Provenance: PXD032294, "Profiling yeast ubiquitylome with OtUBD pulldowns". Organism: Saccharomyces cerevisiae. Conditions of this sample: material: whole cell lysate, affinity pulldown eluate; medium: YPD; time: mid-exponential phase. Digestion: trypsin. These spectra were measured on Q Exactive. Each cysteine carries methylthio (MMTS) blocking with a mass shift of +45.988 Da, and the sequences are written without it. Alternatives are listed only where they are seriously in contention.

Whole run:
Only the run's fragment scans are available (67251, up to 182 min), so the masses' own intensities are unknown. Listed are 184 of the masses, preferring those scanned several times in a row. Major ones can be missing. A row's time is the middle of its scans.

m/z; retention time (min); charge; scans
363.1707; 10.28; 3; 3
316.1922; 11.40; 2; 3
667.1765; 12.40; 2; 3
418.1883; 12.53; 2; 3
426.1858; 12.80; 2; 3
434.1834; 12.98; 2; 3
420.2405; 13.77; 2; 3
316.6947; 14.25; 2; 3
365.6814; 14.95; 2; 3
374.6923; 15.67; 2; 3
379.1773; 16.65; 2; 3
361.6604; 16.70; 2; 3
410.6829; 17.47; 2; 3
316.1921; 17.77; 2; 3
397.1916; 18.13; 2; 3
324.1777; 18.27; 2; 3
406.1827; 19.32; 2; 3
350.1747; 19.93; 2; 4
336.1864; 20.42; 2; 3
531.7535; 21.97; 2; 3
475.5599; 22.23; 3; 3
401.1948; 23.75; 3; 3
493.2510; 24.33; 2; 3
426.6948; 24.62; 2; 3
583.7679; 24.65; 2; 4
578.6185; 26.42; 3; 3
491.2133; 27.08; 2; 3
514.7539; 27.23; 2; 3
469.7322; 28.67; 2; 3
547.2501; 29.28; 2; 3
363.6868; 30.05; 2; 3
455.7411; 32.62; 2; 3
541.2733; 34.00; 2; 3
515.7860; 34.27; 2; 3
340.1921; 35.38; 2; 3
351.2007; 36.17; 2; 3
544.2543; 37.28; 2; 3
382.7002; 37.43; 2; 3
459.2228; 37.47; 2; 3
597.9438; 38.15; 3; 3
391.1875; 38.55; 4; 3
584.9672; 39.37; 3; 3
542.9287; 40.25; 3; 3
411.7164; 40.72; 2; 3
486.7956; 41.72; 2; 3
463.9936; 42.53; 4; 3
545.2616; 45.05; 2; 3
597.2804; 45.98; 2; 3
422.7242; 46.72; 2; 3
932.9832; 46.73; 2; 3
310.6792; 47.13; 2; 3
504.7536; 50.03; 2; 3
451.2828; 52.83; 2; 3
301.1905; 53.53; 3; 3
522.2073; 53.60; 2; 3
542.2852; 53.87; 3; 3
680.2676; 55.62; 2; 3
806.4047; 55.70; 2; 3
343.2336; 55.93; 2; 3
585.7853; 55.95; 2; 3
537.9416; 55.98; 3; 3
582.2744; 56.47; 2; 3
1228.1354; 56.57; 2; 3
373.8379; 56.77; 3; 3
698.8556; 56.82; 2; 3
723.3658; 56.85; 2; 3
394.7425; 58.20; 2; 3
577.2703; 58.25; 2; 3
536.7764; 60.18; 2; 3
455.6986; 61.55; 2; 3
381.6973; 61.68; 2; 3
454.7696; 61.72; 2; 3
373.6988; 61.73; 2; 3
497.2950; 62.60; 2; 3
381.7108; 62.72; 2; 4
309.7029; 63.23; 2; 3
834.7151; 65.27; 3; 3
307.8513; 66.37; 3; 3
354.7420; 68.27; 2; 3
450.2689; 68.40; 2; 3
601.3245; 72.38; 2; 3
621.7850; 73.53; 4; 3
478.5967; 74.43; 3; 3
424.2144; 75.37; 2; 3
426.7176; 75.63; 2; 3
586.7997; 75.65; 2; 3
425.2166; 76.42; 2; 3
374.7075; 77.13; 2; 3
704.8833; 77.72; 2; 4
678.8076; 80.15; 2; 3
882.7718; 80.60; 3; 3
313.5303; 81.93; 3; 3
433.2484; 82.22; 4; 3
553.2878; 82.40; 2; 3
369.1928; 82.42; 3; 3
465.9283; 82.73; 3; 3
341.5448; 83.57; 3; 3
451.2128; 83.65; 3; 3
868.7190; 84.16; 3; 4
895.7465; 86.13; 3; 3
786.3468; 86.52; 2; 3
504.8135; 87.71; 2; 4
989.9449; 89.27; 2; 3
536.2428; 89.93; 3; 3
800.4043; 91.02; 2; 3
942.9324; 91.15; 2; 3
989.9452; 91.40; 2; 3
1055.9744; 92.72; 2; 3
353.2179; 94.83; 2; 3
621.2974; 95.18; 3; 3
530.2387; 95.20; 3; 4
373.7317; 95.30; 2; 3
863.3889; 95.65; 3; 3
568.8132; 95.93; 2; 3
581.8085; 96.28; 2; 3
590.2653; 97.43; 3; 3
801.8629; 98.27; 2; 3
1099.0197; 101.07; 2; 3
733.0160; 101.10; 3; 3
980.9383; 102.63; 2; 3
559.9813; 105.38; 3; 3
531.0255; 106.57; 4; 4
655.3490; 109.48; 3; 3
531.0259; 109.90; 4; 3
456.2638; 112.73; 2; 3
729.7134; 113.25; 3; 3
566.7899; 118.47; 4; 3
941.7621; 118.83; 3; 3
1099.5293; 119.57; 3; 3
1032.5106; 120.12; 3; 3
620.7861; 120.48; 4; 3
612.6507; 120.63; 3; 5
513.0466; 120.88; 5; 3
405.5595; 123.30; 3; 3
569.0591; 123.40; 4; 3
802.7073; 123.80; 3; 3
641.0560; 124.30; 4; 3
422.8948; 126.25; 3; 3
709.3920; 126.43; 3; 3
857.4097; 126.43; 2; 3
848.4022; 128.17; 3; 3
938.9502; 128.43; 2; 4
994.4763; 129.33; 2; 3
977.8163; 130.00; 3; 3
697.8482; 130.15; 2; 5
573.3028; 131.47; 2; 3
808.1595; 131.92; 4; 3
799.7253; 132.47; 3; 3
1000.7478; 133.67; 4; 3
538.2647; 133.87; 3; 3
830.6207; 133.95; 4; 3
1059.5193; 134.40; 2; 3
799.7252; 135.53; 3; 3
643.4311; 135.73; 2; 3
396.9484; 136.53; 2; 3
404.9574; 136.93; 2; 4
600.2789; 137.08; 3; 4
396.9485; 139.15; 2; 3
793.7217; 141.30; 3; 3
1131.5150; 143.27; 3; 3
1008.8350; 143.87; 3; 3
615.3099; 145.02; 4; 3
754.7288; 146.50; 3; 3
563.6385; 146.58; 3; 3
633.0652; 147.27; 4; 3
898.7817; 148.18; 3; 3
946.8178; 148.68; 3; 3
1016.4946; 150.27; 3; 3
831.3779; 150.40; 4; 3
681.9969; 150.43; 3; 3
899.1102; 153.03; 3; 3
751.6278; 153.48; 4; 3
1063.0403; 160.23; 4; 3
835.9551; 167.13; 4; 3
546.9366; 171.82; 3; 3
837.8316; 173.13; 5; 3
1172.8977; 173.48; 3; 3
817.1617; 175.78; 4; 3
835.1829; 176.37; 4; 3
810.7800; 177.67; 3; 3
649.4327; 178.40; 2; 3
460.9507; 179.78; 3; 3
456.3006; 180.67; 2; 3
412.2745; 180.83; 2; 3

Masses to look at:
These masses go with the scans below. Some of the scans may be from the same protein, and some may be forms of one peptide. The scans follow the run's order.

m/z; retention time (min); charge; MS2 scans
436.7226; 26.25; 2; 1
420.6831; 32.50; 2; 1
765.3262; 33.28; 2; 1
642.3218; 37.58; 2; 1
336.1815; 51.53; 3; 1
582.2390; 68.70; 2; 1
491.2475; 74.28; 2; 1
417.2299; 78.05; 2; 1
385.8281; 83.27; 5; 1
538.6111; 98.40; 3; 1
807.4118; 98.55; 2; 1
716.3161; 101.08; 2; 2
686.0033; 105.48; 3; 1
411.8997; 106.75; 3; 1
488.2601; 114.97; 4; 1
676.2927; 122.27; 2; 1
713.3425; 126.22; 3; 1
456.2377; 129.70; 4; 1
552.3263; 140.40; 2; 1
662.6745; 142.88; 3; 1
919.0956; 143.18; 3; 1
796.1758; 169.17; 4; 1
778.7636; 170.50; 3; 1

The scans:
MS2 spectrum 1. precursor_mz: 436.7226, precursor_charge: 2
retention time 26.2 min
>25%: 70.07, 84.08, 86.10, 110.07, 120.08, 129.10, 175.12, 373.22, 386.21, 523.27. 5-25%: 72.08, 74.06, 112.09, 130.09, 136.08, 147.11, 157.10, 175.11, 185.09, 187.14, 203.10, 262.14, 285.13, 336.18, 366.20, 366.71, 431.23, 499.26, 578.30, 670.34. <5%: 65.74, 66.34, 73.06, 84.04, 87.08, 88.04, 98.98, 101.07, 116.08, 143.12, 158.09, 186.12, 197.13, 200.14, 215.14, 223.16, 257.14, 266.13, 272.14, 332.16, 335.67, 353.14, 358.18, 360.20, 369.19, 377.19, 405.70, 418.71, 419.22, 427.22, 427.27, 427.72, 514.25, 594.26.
Explained peaks: 175.12 [y(1) +R]; 386.21 [y(3) +PN]; 523.27 [y(4) +H]; 262.14 [y(4)^2+]; 670.34 [y(5) +F]; 335.67 [y(5)^2+]; 203.10 [b(2) +TT]; 158.09 [y(1)-NH3]; 272.14 [y(2)-NH3]; 369.19 [y(3)-NH3]; 377.19 [y(6)-H2O^2+]; 185.09 [b(2)-H2O]; 332.16 [b(3)-H2O]; 74.06 [a(1)]; 175.11 [a(2)]; 257.14 [int(FH-CO)]; 285.13 [int(FH)]; 70.07 [imm(P)]; 110.07 [imm(H)]; 112.09 [imm(R-NH3)]; 120.08 [imm(F)]
Hits:
1) TTFHPNR (highly likely)

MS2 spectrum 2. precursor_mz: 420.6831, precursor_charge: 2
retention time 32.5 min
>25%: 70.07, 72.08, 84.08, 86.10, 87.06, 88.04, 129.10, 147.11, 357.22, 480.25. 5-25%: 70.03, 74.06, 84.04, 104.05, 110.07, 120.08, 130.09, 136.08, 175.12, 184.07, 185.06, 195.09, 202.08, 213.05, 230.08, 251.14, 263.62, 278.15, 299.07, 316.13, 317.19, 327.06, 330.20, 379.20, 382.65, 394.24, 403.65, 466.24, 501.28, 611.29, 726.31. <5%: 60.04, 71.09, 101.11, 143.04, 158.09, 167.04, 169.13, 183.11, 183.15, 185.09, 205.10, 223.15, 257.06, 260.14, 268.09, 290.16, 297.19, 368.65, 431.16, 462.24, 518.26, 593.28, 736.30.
Explained peaks: 147.11 [y(1) +K]; 278.15 [y(2) +M]; 379.20 [y(3) +T]; 480.25 [y(4) +T]; 611.29 [y(5) +M]; 726.31 [y(6) +D]; 230.08 [b(2) +ND]; 129.10 [y(1)-H2O]; 130.09 [y(1)-NH3]; 260.14 [y(2)-H2O]; 462.24 [y(4)-H2O]; 593.28 [y(5)-H2O]; 213.05 [b(2)-NH3]; 87.06 [a(1)]; 202.08 [a(2)]; 74.06 [imm(T)]; 84.08 [imm(K-NH3)]; 88.04 [imm(D)]; 101.11 [imm(K)]; 104.05 [imm(M)]
Hits:
1) NDMTTMK (almost certain)

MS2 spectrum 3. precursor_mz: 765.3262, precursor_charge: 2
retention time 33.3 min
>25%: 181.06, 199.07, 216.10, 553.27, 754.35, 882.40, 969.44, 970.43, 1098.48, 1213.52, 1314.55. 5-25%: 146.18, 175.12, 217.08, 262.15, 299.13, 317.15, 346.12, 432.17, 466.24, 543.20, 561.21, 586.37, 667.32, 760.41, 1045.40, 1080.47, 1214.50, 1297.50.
Explained peaks: 175.12 [y(1) +R]; 262.15 [y(2) +S]; 466.24 [y(4) +GF]; 553.27 [y(5) +S]; 667.32 [y(6) +N]; 754.35 [y(7) +S]; 882.40 [y(8) +Q]; 969.44 [y(9) +S]; 1098.48 [y(10) +E]; 1213.52 [y(11) +D]; 1314.55 [y(12) +T]; 216.10 [b(2) +SQ]; 317.15 [b(3) +T]; 432.17 [b(4) +D]; 561.21 [b(5) +E]; 1080.47 [y(10)-H2O]; 199.07 [b(2)-NH3]; 299.13 [b(3)-H2O]; 543.20 [b(5)-H2O]; 217.08 [int(TD)]; 346.12 [int(TDE)]
Hits:
1) SQTDESQSNSGFSR (almost certain)

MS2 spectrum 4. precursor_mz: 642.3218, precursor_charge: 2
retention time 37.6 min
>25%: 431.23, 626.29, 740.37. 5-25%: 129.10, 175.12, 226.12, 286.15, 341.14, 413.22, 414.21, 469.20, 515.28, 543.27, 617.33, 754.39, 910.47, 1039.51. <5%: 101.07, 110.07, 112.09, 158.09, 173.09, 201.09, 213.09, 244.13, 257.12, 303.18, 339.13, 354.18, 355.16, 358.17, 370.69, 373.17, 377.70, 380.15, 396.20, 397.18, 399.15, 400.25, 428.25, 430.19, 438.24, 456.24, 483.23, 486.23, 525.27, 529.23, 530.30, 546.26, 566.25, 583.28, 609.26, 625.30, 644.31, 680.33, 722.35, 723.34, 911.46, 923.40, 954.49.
Explained peaks: 175.12 [y(1) +R]; 530.30 [y(5)]; 617.33 [y(6) +S]; 754.39 [y(7) +H]; 377.70 [y(7)^2+]; 201.09 [b(2) +AE]; 158.09 [y(1)-NH3]; 399.15 [b(4)-H2O]; 546.26 [b(11)-H2O^2+]; 173.09 [a(2)]; 110.07 [imm(H)]; 112.09 [imm(R-NH3)]
Hits:
1) AEESIHSGNALR (almost certain)

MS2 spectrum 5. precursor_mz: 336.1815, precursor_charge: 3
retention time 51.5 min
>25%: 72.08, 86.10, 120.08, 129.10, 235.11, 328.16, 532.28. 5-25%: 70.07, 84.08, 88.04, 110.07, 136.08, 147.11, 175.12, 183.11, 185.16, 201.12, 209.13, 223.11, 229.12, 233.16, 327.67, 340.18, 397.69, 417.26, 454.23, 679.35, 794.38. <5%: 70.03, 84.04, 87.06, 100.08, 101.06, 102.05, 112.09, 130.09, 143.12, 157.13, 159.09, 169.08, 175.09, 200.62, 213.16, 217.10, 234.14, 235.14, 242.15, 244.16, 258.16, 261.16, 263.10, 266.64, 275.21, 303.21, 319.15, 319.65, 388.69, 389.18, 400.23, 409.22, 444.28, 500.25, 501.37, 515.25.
Explained peaks: 175.12 [y(1) +R]; 303.21 [y(2) +K]; 417.26 [y(3) +N]; 209.13 [y(3)^2+]; 532.28 [y(4) +D]; 266.64 [y(4)^2+]; 679.35 [y(5) +F]; 340.18 [y(5)^2+]; 794.38 [y(6) +D]; 397.69 [y(6)^2+]; 454.23 [y(7)^2+ +L]; 213.16 [b(2) +VL]; 400.23 [y(3)-NH3]; 200.62 [y(3)-NH3^2+]; 515.25 [y(4)-NH3]; 388.69 [y(6)-H2O^2+]; 389.18 [y(6)-NH3^2+]; 185.16 [a(2)]; 201.12 [int(LD-CO)]; 229.12 [int(LD)]; 235.11 [int(DF-CO)]; 263.10 [int(DF)]; 72.08 [imm(V)]; 84.08 [imm(K-NH3)]; 86.10 [imm(L/I)]; 87.06 [imm(N)]; 88.04 [imm(D)]; 112.09 [imm(R-NH3)]; 120.08 [imm(F)]
Hits:
1) VLDFDNKR (almost certain)

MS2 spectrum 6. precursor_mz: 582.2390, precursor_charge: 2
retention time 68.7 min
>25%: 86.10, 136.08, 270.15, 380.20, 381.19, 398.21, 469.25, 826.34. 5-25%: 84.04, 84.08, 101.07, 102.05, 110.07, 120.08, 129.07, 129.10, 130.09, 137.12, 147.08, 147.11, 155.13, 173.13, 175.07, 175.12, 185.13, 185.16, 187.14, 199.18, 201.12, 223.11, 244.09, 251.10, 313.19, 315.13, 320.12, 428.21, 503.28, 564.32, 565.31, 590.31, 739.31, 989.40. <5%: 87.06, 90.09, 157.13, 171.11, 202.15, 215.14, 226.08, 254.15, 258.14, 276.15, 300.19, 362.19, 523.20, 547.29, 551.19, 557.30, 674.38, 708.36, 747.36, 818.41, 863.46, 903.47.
Explained peaks: 147.11 [y(1) +K]; 276.15 [y(2) +E]; 503.28 [y(4) +NL]; 590.31 [y(5) +S]; 739.31 [y(6) +C]; 826.34 [y(7) +S]; 989.40 [y(8) +Y]; 175.07 [b(2) +SS]; 129.10 [y(1)-H2O]; 130.09 [y(1)-NH3]; 258.14 [y(2)-H2O]; 320.12 [b(3)-H2O]; 147.08 [a(2)]; 84.04 [imm(E-H2O)]; 84.08 [imm(K-NH3)]; 86.10 [imm(L/I)]; 87.06 [imm(N)]; 102.05 [imm(E)]; 136.08 [imm(Y)]
Hits:
1) SSYSCSNLEK (almost certain)

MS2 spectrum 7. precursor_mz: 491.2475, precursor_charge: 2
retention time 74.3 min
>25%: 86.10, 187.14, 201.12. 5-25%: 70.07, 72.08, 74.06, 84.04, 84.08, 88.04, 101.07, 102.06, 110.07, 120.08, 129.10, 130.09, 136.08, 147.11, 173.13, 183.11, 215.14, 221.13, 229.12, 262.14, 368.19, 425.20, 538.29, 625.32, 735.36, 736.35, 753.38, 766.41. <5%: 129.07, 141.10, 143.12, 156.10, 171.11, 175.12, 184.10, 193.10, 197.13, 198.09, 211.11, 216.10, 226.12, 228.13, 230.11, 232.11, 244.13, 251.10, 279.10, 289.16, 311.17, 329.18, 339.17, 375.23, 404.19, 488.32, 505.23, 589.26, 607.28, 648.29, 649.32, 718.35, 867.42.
Explained peaks: 147.11 [y(1) +K]; 262.14 [y(2) +D]; 425.20 [y(3) +Y]; 538.29 [y(4) +L]; 625.32 [y(5) +S]; 753.38 [y(6) +Q]; 229.12 [b(2) +DL]; 129.10 [y(1)-H2O]; 130.09 [y(1)-NH3]; 244.13 [y(2)-H2O]; 735.36 [y(6)-H2O]; 736.35 [y(6)-NH3]; 368.19 [y(6)-H2O^2+]; 211.11 [b(2)-H2O]; 339.17 [b(3)-H2O]; 88.04 [a(1)]; 201.12 [a(2)]; 329.18 [a(3)]; 198.09 [int(QS-H2O)]; 216.10 [int(QS)]; 251.10 [int(YD-CO)]; 279.10 [int(YD)]; 84.04 [imm(Q-NH3)]; 84.08 [imm(K-NH3)]; 86.10 [imm(L/I)]; 101.07 [imm(Q)]; 136.08 [imm(Y)]
Hits:
1) DLQSLYDK (almost certain)

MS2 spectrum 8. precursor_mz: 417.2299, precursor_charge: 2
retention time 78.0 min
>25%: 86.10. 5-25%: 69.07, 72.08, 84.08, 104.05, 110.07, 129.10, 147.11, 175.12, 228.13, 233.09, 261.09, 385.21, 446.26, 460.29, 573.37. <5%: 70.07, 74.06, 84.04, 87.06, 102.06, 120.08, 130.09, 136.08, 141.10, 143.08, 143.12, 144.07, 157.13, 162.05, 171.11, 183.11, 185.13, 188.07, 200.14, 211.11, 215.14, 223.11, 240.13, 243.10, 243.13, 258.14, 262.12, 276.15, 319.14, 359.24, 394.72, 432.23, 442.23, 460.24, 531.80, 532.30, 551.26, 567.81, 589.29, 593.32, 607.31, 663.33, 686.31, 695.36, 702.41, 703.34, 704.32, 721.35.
Explained peaks: 175.12 [y(1) +R]; 359.24 [y(3) +LA]; 460.29 [y(4) +T]; 573.37 [y(5) +L]; 702.41 [y(6) +E]; 261.09 [b(2) +ME]; 233.09 [a(2)]; 157.13 [int(LA-CO)]; 185.13 [int(LA)]; 215.14 [int(LT)]; 243.13 [int(EL)]; 74.06 [imm(T)]; 84.04 [imm(E-H2O)]; 86.10 [imm(L/I)]; 102.06 [imm(E)]; 104.05 [imm(M)]
Hits:
1) MELTLAR (highly likely)
2) MELAKNK (less likely)

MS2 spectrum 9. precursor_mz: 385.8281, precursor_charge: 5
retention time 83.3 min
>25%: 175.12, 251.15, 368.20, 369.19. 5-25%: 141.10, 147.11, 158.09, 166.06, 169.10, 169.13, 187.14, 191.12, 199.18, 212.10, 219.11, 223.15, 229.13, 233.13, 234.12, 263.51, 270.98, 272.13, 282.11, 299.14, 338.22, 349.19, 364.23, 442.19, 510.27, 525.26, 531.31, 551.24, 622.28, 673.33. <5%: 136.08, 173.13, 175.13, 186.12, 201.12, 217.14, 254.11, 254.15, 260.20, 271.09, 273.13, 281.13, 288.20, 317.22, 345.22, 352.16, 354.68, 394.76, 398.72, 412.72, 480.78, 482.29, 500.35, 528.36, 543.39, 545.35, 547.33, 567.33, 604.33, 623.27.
Explained peaks: 147.11 [y(1) +K]; 547.33 [y(4) +RPF]; 338.22 [y(5)^2+ +K]; 394.76 [y(6)^2+ +L]; 263.51 [y(6)^3+]; 480.78 [y(8)^2+ +GD]; 531.31 [y(9)^2+ +T]; 251.15 [b(2) +IH]; 364.23 [b(3) +L]; 223.15 [a(2)]
Hits:
1) IHLFGKPATGDLKRPFK (highly likely)

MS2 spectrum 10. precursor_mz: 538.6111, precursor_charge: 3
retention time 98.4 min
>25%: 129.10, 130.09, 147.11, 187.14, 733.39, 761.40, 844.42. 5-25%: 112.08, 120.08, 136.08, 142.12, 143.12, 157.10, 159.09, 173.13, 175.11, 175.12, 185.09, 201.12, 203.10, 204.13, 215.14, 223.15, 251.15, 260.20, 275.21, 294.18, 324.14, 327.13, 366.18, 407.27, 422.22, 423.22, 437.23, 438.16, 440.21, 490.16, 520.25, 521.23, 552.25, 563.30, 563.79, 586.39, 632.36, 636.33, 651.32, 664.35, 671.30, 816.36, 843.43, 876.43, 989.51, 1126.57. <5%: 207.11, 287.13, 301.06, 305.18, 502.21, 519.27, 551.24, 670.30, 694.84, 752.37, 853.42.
Explained peaks: 147.11 [y(1) +K]; 260.20 [y(2) +L]; 563.30 [y(5) +SSE]; 664.35 [y(6) +T]; 761.40 [y(7) +P]; 876.43 [y(8) +D]; 989.51 [y(9) +I]; 1126.57 [y(10) +H]; 563.79 [y(10)^2+]; 203.10 [b(2) +TT]; 853.42 [b(7)]; 129.10 [y(1)-H2O]; 130.09 [y(1)-NH3]; 185.09 [b(2)-H2O]; 175.11 [a(2)]; 366.18 [int(HID)]; 423.22 [int(VWH)]; 437.23 [int(WHI)]; 502.21 [int(PTSSE)]; 552.25 [int(WHID)]; 159.09 [imm(W)]
Hits:
1) TTVWHIDPTSSELK (almost certain)

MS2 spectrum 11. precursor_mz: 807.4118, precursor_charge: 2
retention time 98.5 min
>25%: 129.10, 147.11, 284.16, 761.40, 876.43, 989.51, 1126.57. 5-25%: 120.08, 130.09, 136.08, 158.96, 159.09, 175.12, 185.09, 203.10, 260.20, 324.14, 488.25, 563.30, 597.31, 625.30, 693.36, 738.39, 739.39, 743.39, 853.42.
Same neutral mass as scan 10, at another charge and at about the same time. Recurring here: scan 10's b(7), y(1), y(2), y(5), y(7), y(8), y(9) and y(10).
Explained peaks: 147.11 [y(1) +K]; 260.20 [y(2) +L]; 563.30 [y(5) +SSE]; 761.40 [y(7) +PT]; 876.43 [y(8) +D]; 989.51 [y(9) +I]; 1126.57 [y(10) +H]; 203.10 [b(2) +TT]; 488.25 [b(4) +VW]; 625.30 [b(5) +H]; 738.39 [b(6) +I]; 853.42 [b(7) +D]; 129.10 [y(1)-H2O]; 130.09 [y(1)-NH3]; 743.39 [y(7)-H2O]; 185.09 [b(2)-H2O]; 284.16 [b(3)-H2O]; 597.31 [a(5)]; 324.14 [int(WH)]; 159.09 [imm(W)]
Hits:
1) TTVWHIDPTSSELK (almost certain)

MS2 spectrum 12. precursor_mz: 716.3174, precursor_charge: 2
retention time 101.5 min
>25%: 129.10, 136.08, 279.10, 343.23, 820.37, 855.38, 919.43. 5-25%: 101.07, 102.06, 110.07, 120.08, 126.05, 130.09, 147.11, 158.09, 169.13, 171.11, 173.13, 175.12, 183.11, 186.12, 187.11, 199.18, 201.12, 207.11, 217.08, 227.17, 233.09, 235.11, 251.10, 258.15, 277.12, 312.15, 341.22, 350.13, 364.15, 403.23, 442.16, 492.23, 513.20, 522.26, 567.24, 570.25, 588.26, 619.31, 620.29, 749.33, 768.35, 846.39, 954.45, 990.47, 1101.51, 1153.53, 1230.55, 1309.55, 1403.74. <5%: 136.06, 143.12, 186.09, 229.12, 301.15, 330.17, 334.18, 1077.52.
Explained peaks: 147.11 [y(1) +K]; 343.23 [y(3) +PV]; 492.23 [y(4) +C]; 620.29 [y(5) +Q]; 749.33 [y(6) +E]; 820.37 [y(7) +A]; 919.43 [y(8) +V]; 990.47 [y(9) +A]; 1153.53 [y(10) +Y]; 279.10 [b(2) +YD]; 442.16 [b(3) +Y]; 513.20 [b(4) +A]; 129.10 [y(1)-H2O]; 130.09 [y(1)-NH3]; 251.10 [a(2)]; 143.12 [int(AV-CO)]; 171.11 [int(AV)]; 207.11 [int(YA-CO)]; 235.11 [int(YA)]; 334.18 [int(YAV)]; 350.13 [int(DYA)]; 101.07 [imm(Q)]; 102.06 [imm(E)]; 136.08 [imm(Y)]
Hits:
1) YDYAVAEQCPVK (almost certain)
Apparently also in the isolation window: LSEFVSSYDLDR, 2+, precursor 715.84. Ions: 175.12 [y(1)]; 201.12 [b(2)]; 330.17 [b(3)]; 403.23 [y(3)]; 768.35 [y(6)]; 855.38 [y(7)]; 954.45 [y(8)]

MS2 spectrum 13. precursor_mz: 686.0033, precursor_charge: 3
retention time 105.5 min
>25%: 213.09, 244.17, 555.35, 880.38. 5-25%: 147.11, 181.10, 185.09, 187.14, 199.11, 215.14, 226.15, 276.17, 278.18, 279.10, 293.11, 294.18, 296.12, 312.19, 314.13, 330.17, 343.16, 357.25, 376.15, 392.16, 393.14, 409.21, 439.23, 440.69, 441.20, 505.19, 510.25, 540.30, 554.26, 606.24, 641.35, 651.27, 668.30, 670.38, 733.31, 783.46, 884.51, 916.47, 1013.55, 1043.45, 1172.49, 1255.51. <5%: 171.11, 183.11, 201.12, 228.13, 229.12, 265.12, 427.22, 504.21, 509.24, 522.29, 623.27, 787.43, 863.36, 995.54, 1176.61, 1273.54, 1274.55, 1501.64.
Explained peaks: 147.11 [y(1) +K]; 244.17 [y(2) +P]; 357.25 [y(3) +I]; 555.35 [y(5) +PT]; 278.18 [y(5)^2+]; 670.38 [y(6) +D]; 783.46 [y(7) +L]; 884.51 [y(8) +T]; 1013.55 [y(9) +E]; 1176.61 [y(10) +Y]; 276.17 [b(2) +FK]; 439.23 [b(3) +Y]; 554.26 [b(4) +D]; 668.30 [b(5) +N]; 880.38 [b(7) +PD]; 440.69 [b(7)^2+]; 1043.45 [b(8) +Y]; 1172.49 [b(9) +E]; 1273.54 [b(10) +T]; 1501.64 [b(12) +LD]; 226.15 [y(2)-H2O]; 995.54 [y(9)-H2O]; 863.36 [b(7)-NH3]; 171.11 [int(PT-CO)]; 181.10 [int(PT-H2O)]; 185.09 [int(PD-CO)]; 187.14 [int(TL-CO)]; 199.11 [int(PT)]; 201.12 [int(LD-CO)]; 213.09 [int(PD)]; 215.14 [int(TL)]; 229.12 [int(LD)]; 265.12 [int(YE-CO)]; 279.10 [int(YD)]; 293.11 [int(YE)]; 294.18 [int(PTI-H2O)]; 296.12 [int(DPT-H2O)]; 312.19 [int(PTI)]; 314.13 [int(DPT)]; 330.17 [int(TLD)]; 376.15 [int(PDY)]; 427.22 [int(TLDP)]; 505.19 [int(PDYE)]; 441.20 [b(7)^2+ iso1]; 1274.55 [b(10) iso1]
Hits:
1) FKYDNPDYETLDPTIPK (almost certain)

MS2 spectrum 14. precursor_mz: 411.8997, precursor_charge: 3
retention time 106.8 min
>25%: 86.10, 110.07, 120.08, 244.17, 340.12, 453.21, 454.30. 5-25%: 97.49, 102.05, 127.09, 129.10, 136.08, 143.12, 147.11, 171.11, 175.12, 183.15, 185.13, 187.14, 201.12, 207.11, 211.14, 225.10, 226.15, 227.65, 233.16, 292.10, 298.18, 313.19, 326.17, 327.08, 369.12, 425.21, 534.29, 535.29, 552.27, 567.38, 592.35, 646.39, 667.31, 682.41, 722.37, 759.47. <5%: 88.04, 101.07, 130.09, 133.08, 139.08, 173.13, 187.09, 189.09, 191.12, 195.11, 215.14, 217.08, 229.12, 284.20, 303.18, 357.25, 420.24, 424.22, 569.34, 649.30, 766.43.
Explained peaks: 147.11 [y(1) +K]; 244.17 [y(2) +P]; 357.25 [y(3) +L]; 454.30 [y(4) +P]; 227.65 [y(4)^2+]; 567.38 [y(5) +L]; 284.20 [y(5)^2+]; 682.41 [y(6) +D]; 225.10 [b(2) +HS]; 340.12 [b(3) +D]; 453.21 [b(4) +L]; 552.27 [b(5) +V]; 667.31 [b(6) +D]; 129.10 [y(1)-H2O]; 130.09 [y(1)-NH3]; 226.15 [y(2)-H2O]; 649.30 [b(6)-H2O]; 425.21 [a(4)]; 183.15 [int(LP-CO)]; 201.12 [int(DL-CO)]; 211.14 [int(LP)]; 229.12 [int(DL)]; 326.17 [int(DLP)]; 86.10 [imm(L/I)]; 88.04 [imm(D)]; 110.07 [imm(H)]
Hits:
1) HSDLVDLPLPK (almost certain)

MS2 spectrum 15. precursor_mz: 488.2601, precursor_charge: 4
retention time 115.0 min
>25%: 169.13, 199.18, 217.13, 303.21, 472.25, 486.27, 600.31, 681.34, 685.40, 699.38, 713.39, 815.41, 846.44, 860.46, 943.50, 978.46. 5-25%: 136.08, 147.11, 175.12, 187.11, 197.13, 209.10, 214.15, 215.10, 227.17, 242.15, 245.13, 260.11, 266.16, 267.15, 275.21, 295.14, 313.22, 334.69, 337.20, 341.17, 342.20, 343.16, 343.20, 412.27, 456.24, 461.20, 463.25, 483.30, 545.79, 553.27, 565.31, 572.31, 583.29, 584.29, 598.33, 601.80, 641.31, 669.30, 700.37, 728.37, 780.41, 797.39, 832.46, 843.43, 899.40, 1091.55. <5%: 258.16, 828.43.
Explained peaks: 147.11 [y(1) +K]; 275.21 [y(2) +K]; 412.27 [y(3) +H]; 483.30 [y(4) +A]; 598.33 [y(5) +D]; 699.38 [y(6) +T]; 846.44 [y(7) +F]; 943.50 [y(8) +P]; 472.25 [y(8)^2+]; 545.79 [y(9)^2+ +F]; 258.16 [b(2) +TR]; 486.27 [b(4) +VE]; 600.31 [b(5) +N]; 713.39 [b(6) +L]; 860.46 [b(7) +F]; 828.43 [y(7)-H2O]; 463.25 [y(8)-H2O^2+]; 583.29 [b(5)-NH3]; 843.43 [b(7)-NH3]; 572.31 [a(5)]; 685.40 [a(6)]; 209.10 [int(AH)]; 217.13 [int(FP-CO)]; 245.13 [int(FP)]; 266.16 [int(HK)]; 267.15 [int(FF-CO)]; 295.14 [int(FF)]; 337.20 [int(AHK)]; 343.16 [int(VEN)]; 461.20 [int(PFTD)]; 669.30 [int(PFTDAH)]
Hits:
1) TRVENLFFPFTDAHKK (almost certain)

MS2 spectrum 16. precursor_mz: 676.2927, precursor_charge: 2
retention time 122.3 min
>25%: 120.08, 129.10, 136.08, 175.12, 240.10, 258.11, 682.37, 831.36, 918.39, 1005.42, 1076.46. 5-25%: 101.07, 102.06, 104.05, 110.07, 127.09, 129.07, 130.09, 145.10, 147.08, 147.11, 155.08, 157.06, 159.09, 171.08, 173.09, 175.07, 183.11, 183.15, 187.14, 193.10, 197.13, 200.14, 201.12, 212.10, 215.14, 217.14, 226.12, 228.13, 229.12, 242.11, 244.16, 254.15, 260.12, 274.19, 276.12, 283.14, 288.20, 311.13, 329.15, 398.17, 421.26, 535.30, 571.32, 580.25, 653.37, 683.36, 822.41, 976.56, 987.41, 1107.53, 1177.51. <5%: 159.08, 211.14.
Explained peaks: 175.12 [y(1) +R]; 274.19 [y(2) +V]; 421.26 [y(3) +F]; 535.30 [y(4) +N]; 682.37 [y(5) +F]; 831.36 [y(6) +C]; 918.39 [y(7) +S]; 1005.42 [y(8) +S]; 1076.46 [y(9) +A]; 1177.51 [y(10) +T]; 175.07 [b(2) +SS]; 276.12 [b(3) +T]; 987.41 [y(8)-H2O]; 580.25 [y(10)-H2O^2+]; 157.06 [b(2)-H2O]; 258.11 [b(3)-H2O]; 329.15 [b(4)-H2O]; 147.08 [a(2)]; 145.10 [int(TA-CO)]; 155.08 [int(TA-H2O)]; 159.08 [int(AS)]; 173.09 [int(TA)]; 242.11 [int(STA-H2O)]; 260.12 [int(STA)]; 120.08 [imm(F)]
Hits:
1) SSTASSCFNFVR (almost certain)

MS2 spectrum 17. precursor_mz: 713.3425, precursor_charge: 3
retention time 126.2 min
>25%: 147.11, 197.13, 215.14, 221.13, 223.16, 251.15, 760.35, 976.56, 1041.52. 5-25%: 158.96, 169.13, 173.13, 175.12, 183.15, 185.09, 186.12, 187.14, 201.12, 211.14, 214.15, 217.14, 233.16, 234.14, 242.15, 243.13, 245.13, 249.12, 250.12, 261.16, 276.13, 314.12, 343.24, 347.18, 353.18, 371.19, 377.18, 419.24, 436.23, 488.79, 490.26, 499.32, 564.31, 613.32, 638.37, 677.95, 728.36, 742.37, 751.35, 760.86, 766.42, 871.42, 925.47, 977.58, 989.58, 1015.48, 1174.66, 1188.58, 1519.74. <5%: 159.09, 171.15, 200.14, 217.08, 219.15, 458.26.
Explained peaks: 147.11 [y(1) +K]; 234.14 [y(2) +S]; 613.32 [y(5) +HEL]; 742.37 [y(6) +E]; 871.42 [y(7) +E]; 1041.52 [y(9) +GL]; 1188.58 [y(10) +F]; 760.35 [y(13)^2+ +PSM[Oxidation]]; 249.12 [b(2) +TF]; 377.18 [b(3) +Q]; 490.26 [b(4) +L]; 458.26 [y(4)-H2O]; 728.36 [y(13)-CH4SO^2+]; 751.35 [y(13)-H2O^2+]; 221.13 [a(2)]; 353.18 [int(QLE-H2O)]; 371.19 [int(QLE)]
Hits:
1) TFQLEPSM[Oxidation]FGLEEHELSK (almost certain)

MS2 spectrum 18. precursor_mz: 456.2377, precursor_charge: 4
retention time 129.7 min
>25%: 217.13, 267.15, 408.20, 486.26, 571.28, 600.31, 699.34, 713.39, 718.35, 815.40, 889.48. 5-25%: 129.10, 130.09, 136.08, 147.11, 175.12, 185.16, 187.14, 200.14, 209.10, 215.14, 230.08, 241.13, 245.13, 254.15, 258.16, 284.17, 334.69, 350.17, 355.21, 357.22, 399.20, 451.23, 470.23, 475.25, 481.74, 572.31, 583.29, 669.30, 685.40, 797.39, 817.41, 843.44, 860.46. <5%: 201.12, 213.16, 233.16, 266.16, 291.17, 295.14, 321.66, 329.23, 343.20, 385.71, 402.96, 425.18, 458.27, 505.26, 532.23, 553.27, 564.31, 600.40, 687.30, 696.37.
Against scan 15, the neutral mass is about 128.09 Da lighter. The peaks in common include that scan's b(2), b(4), b(5), b(6), b(7) and y(1). Moved by the same mass: that scan's y(3) to 284.17 (y(2) here), y(4) to 355.21 (y(3) here), y(5) to 470.23 (y(4) here), y(6) to 571.28 (y(5) here), y(7) to 718.35 (y(6) here).
Explained peaks: 147.11 [y(1) +K]; 284.17 [y(2) +H]; 355.21 [y(3) +A]; 470.23 [y(4) +D]; 571.28 [y(5) +T]; 718.35 [y(6) +F]; 815.40 [y(7) +P]; 408.20 [y(7)^2+]; 481.74 [y(8)^2+ +F]; 258.16 [b(2) +TR]; 357.22 [b(3) +V]; 486.26 [b(4) +E]; 600.31 [b(5) +N]; 713.39 [b(6) +L]; 860.46 [b(7) +F]; 129.10 [y(1)-H2O]; 130.09 [y(1)-NH3]; 266.16 [y(2)-H2O]; 267.15 [y(2)-NH3]; 553.27 [y(5)-H2O]; 797.39 [y(7)-H2O]; 399.20 [y(7)-H2O^2+]; 241.13 [b(2)-NH3]; 843.44 [b(7)-NH3]; 329.23 [a(3)]; 458.27 [a(4)]; 572.31 [a(5)]; 685.40 [a(6)]; 209.10 [int(AH)]; 217.13 [int(FP-CO)]; 245.13 [int(FP)]; 295.14 [int(FF)]; 669.30 [int(PFTDAH)]
Hits:
1) TRVENLFFPFTDAHK (almost certain)

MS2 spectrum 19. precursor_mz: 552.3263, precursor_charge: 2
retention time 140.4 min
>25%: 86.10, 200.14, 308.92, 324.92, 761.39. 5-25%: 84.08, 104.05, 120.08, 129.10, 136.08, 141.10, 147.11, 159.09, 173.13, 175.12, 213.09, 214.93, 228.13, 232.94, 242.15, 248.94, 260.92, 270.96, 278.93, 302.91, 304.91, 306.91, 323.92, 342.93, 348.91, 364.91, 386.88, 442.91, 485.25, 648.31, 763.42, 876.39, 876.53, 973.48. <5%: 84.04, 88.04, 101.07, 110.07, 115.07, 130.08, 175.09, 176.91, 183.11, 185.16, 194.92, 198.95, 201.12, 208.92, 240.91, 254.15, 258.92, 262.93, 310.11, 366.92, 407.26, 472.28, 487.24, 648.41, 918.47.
Explained peaks: 147.11 [y(1) +K]; 407.26 [y(3) +FL]; 648.41 [y(5) +IQ]; 228.13 [b(2) +NI]; 129.10 [y(1)-H2O]; 130.08 [y(1)-NH3]; 200.14 [a(2)]; 84.04 [imm(Q-NH3)]; 84.08 [imm(K-NH3)]; 86.10 [imm(L/I)]; 88.04 [imm(D)]; 101.07 [imm(Q)]; 120.08 [imm(F)]
Hits:
1) NIIDIQFLK (almost certain)

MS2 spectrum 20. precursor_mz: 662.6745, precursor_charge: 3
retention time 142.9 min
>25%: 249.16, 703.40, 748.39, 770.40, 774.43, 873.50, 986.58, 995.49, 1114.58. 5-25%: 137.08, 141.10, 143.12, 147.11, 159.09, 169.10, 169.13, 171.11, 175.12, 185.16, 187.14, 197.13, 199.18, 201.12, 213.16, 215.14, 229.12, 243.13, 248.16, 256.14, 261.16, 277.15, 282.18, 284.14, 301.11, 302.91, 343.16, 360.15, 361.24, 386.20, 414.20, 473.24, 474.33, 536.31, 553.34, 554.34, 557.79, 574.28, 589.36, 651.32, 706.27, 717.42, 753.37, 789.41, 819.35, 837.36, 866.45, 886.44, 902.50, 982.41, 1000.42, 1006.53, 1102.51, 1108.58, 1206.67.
Explained peaks: 147.11 [y(1) +K]; 248.16 [y(2) +T]; 361.24 [y(3) +L]; 474.33 [y(4) +L]; 589.36 [y(5) +D]; 703.40 [y(6) +N]; 774.43 [y(7) +A]; 873.50 [y(8) +V]; 986.58 [y(9) +L]; 1206.67 [y(11) +GY]; 277.15 [b(2) +LY]; 837.36 [b(8)]; 1000.42 [b(9) +Y]; 819.35 [b(8)-H2O]; 982.41 [b(9)-H2O]; 249.16 [a(2)]; 143.12 [int(VA-CO)]; 171.11 [int(VA)]; 185.16 [int(LV-CO)]; 187.14 [int(LT-CO)]; 197.13 [int(LT-H2O)]; 201.12 [int(DL-CO)]; 213.16 [int(LV)]; 215.14 [int(LT)]; 229.12 [int(DL)]; 301.11 [int(AND)]; 343.16 [int(NDL)]; 414.20 [int(ANDL)]
Hits:
1) LYSATDEGYLVANDLLTK (almost certain)

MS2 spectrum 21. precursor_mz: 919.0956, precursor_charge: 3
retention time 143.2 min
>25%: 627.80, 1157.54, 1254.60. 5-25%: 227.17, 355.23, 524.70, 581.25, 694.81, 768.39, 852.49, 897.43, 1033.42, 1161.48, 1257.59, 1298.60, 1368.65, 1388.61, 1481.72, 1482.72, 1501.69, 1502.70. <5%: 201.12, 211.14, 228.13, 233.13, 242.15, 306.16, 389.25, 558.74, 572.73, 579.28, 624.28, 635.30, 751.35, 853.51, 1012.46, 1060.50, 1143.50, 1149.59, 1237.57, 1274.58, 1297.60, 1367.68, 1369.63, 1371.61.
Explained peaks: 389.25 [y(3) +TLR]; 768.39 [y(6) +SYE]; 897.43 [y(7) +E]; 1060.50 [y(8) +Y]; 1157.54 [y(9) +P]; 579.28 [y(9)^2+]; 1254.60 [y(10) +P]; 627.80 [y(10)^2+]; 1367.68 [y(11) +L]; 1481.72 [y(12) +N]; 211.14 [b(2) +LP]; 1033.42 [b(9)]; 1161.48 [b(10) +Q]; 581.25 [b(10)^2+]; 1274.58 [b(11) +L]; 1388.61 [b(12) +N]; 694.81 [b(12)^2+]; 1501.69 [b(13) +L]; 751.35 [b(13)^2+]; 1237.57 [y(10)-NH3]; 572.73 [b(10)-NH3^2+]; 228.13 [int(LN)]; 242.15 [int(QL)]; 1482.72 [y(12) iso1]
Hits:
1) LPSSHTCFNQLNLPPYESYETLR (almost certain)

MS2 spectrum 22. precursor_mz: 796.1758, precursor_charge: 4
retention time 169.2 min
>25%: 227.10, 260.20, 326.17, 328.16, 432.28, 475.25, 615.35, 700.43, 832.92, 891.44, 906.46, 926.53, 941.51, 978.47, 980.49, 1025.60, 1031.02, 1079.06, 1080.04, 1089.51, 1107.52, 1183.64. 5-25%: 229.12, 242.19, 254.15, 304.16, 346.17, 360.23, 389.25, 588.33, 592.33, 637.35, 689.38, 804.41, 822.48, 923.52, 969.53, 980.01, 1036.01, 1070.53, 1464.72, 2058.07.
Explained peaks: 260.20 [y(2) +IK]; 432.28 [y(4) +TA]; 832.92 [y(15)^2+]; 906.46 [y(16)^2+ +F]; 1079.06 [y(19)^2+ +PTF]; 242.19 [b(2) +LK]; 389.25 [b(3) +F]; 700.43 [b(6) +PTL]; 926.53 [b(8) +PE]; 1025.60 [b(9) +V]; 1070.53 [y(19)-NH3^2+]; 326.17 [int(PEV)]; 328.16 [int(FPT-H2O)]; 346.17 [int(FPT)]; 637.35 [int(PTLPEV)]
Hits:
1) LKFPTLPEVPTFFAEILTDRGDFDTAIK (highly likely)

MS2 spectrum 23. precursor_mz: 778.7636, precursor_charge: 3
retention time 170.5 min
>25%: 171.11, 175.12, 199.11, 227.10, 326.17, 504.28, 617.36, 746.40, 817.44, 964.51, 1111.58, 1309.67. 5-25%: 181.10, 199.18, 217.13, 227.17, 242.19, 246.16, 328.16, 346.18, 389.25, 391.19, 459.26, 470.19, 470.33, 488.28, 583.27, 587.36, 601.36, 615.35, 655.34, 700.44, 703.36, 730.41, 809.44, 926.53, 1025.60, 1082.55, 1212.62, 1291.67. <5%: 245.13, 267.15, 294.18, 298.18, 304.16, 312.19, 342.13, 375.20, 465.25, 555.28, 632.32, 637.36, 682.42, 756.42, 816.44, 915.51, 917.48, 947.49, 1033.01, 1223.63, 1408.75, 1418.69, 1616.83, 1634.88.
Against scan 22, this peptide measures about 847.41 Da lighter. Shared peaks include that scan's b(2), b(3), b(6), b(8) and b(9). Shifted by that mass, divided by the ion's charge: that scan's y(19)^2+ to 655.34 (y(11)^2+ here).
Explained peaks: 175.12 [y(1) +R]; 391.19 [y(3) +TD]; 504.28 [y(4) +L]; 617.36 [y(5) +I]; 746.40 [y(6) +E]; 817.44 [y(7) +A]; 964.51 [y(8) +F]; 1111.58 [y(9) +F]; 1212.62 [y(10) +T]; 1309.67 [y(11) +P]; 655.34 [y(11)^2+]; 1408.75 [y(12) +V]; 242.19 [b(2) +LK]; 389.25 [b(3) +F]; 587.36 [b(5) +PT]; 294.18 [b(5)^2+]; 700.44 [b(6) +L]; 926.53 [b(8) +PE]; 1025.60 [b(9) +V]; 947.49 [y(8)-NH3]; 1291.67 [y(11)-H2O]; 1616.83 [y(14)-H2O]; 682.42 [b(6)-H2O]; 171.11 [int(PT-CO)]; 181.10 [int(PT-H2O)]; 199.11 [int(PT)]; 217.13 [int(FP-CO)]; 227.10 [int(PE)]; 245.13 [int(FP)]; 298.18 [int(VPT)]; 312.19 [int(PTL)]; 326.17 [int(PEV)]; 328.16 [int(FPT-H2O)]; 346.18 [int(FPT)]; 459.26 [int(FPTL)]; 637.36 [int(PTLPEV)]
Hits:
1) LKFPTLPEVPTFFAEILTDR (almost certain)
Apparently also in the isolation window: LLPEDQLPCTNVFSEILEAR, 3+, precursor 778.39. Ions: 227.17 [b(2)]; 246.16 [y(2)]; 375.20 [y(3)]; 488.28 [y(4)]; 730.41 [y(6)]; 809.44 [b(7)]

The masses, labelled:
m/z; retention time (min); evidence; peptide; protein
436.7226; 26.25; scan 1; TTFHPNR; TOM1
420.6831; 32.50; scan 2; NDMTTMK; PHO88
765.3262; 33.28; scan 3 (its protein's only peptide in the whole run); SQTDESQSNSGFSR; YJL193W (rests on one peptide)
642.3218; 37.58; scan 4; AEESIHSGNALR; TRP4
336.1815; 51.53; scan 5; VLDFDNKR; TOM1
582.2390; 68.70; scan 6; SSYSCSNLEK; AIM45
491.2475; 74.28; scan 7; DLQSLYDK; TOM1
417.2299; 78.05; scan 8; MELTLAR; TOM71
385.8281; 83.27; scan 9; IHLFGKPATGDLKRPFK; PHO88
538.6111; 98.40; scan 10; TTVWHIDPTSSELK; TRP4
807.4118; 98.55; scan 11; TTVWHIDPTSSELK; TRP4
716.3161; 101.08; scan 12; YDYAVAEQCPVK; QCR2
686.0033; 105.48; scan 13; FKYDNPDYETLDPTIPK; AQR1
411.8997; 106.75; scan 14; HSDLVDLPLPK; TRP4
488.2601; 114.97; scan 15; TRVENLFFPFTDAHKK; TOM1
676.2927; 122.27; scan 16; SSTASSCFNFVR; AQR1
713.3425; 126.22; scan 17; TFQLEPSM[Oxidation]FGLEEHELSK; TRP4
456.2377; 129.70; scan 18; TRVENLFFPFTDAHK; TOM1
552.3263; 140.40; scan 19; NIIDIQFLK; CFT1
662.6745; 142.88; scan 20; LYSATDEGYLVANDLLTK; TOM71
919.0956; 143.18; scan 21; LPSSHTCFNQLNLPPYESYETLR; TOM1
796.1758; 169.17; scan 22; LKFPTLPEVPTFFAEILTDRGDFDTAIK; TOM71
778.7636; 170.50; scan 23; LKFPTLPEVPTFFAEILTDR; TOM71

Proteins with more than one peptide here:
- Scans 1, 5, 7, 15, 18 and 21: 6 peptides of E3 ubiquitin-protein ligase TOM1 (TOM1, Q03280). These scans cover residues 2772-2779, 2846-2861, 2887-2894, 2984-2990 and 3229-3251 of its 3268 residues.
- Scans 2 and 9: 2 peptides of SRP-independent targeting protein 3 (PHO88, P38264). These scans cover residues 58-64 and 138-154 of its 188 residues.
- Scans 4, 10, 11, 14 and 17: 4 peptides of Anthranilate phosphoribosyltransferase (TRP4, P07285). These scans cover residues 82-92, 266-279, 282-299 and 357-368 of its 380 residues.
- Scans 8, 20, 22 and 23: 4 peptides of Protein TOM71 (TOM71, P38825). These scans cover residues 305-322, 474-501 and 626-632 of its 639 residues.
- Scans 13 and 16: 2 peptides of Probable transporter AQR1 (AQR1, P53943). These scans cover residues 310-326 and 493-504 of its 586 residues.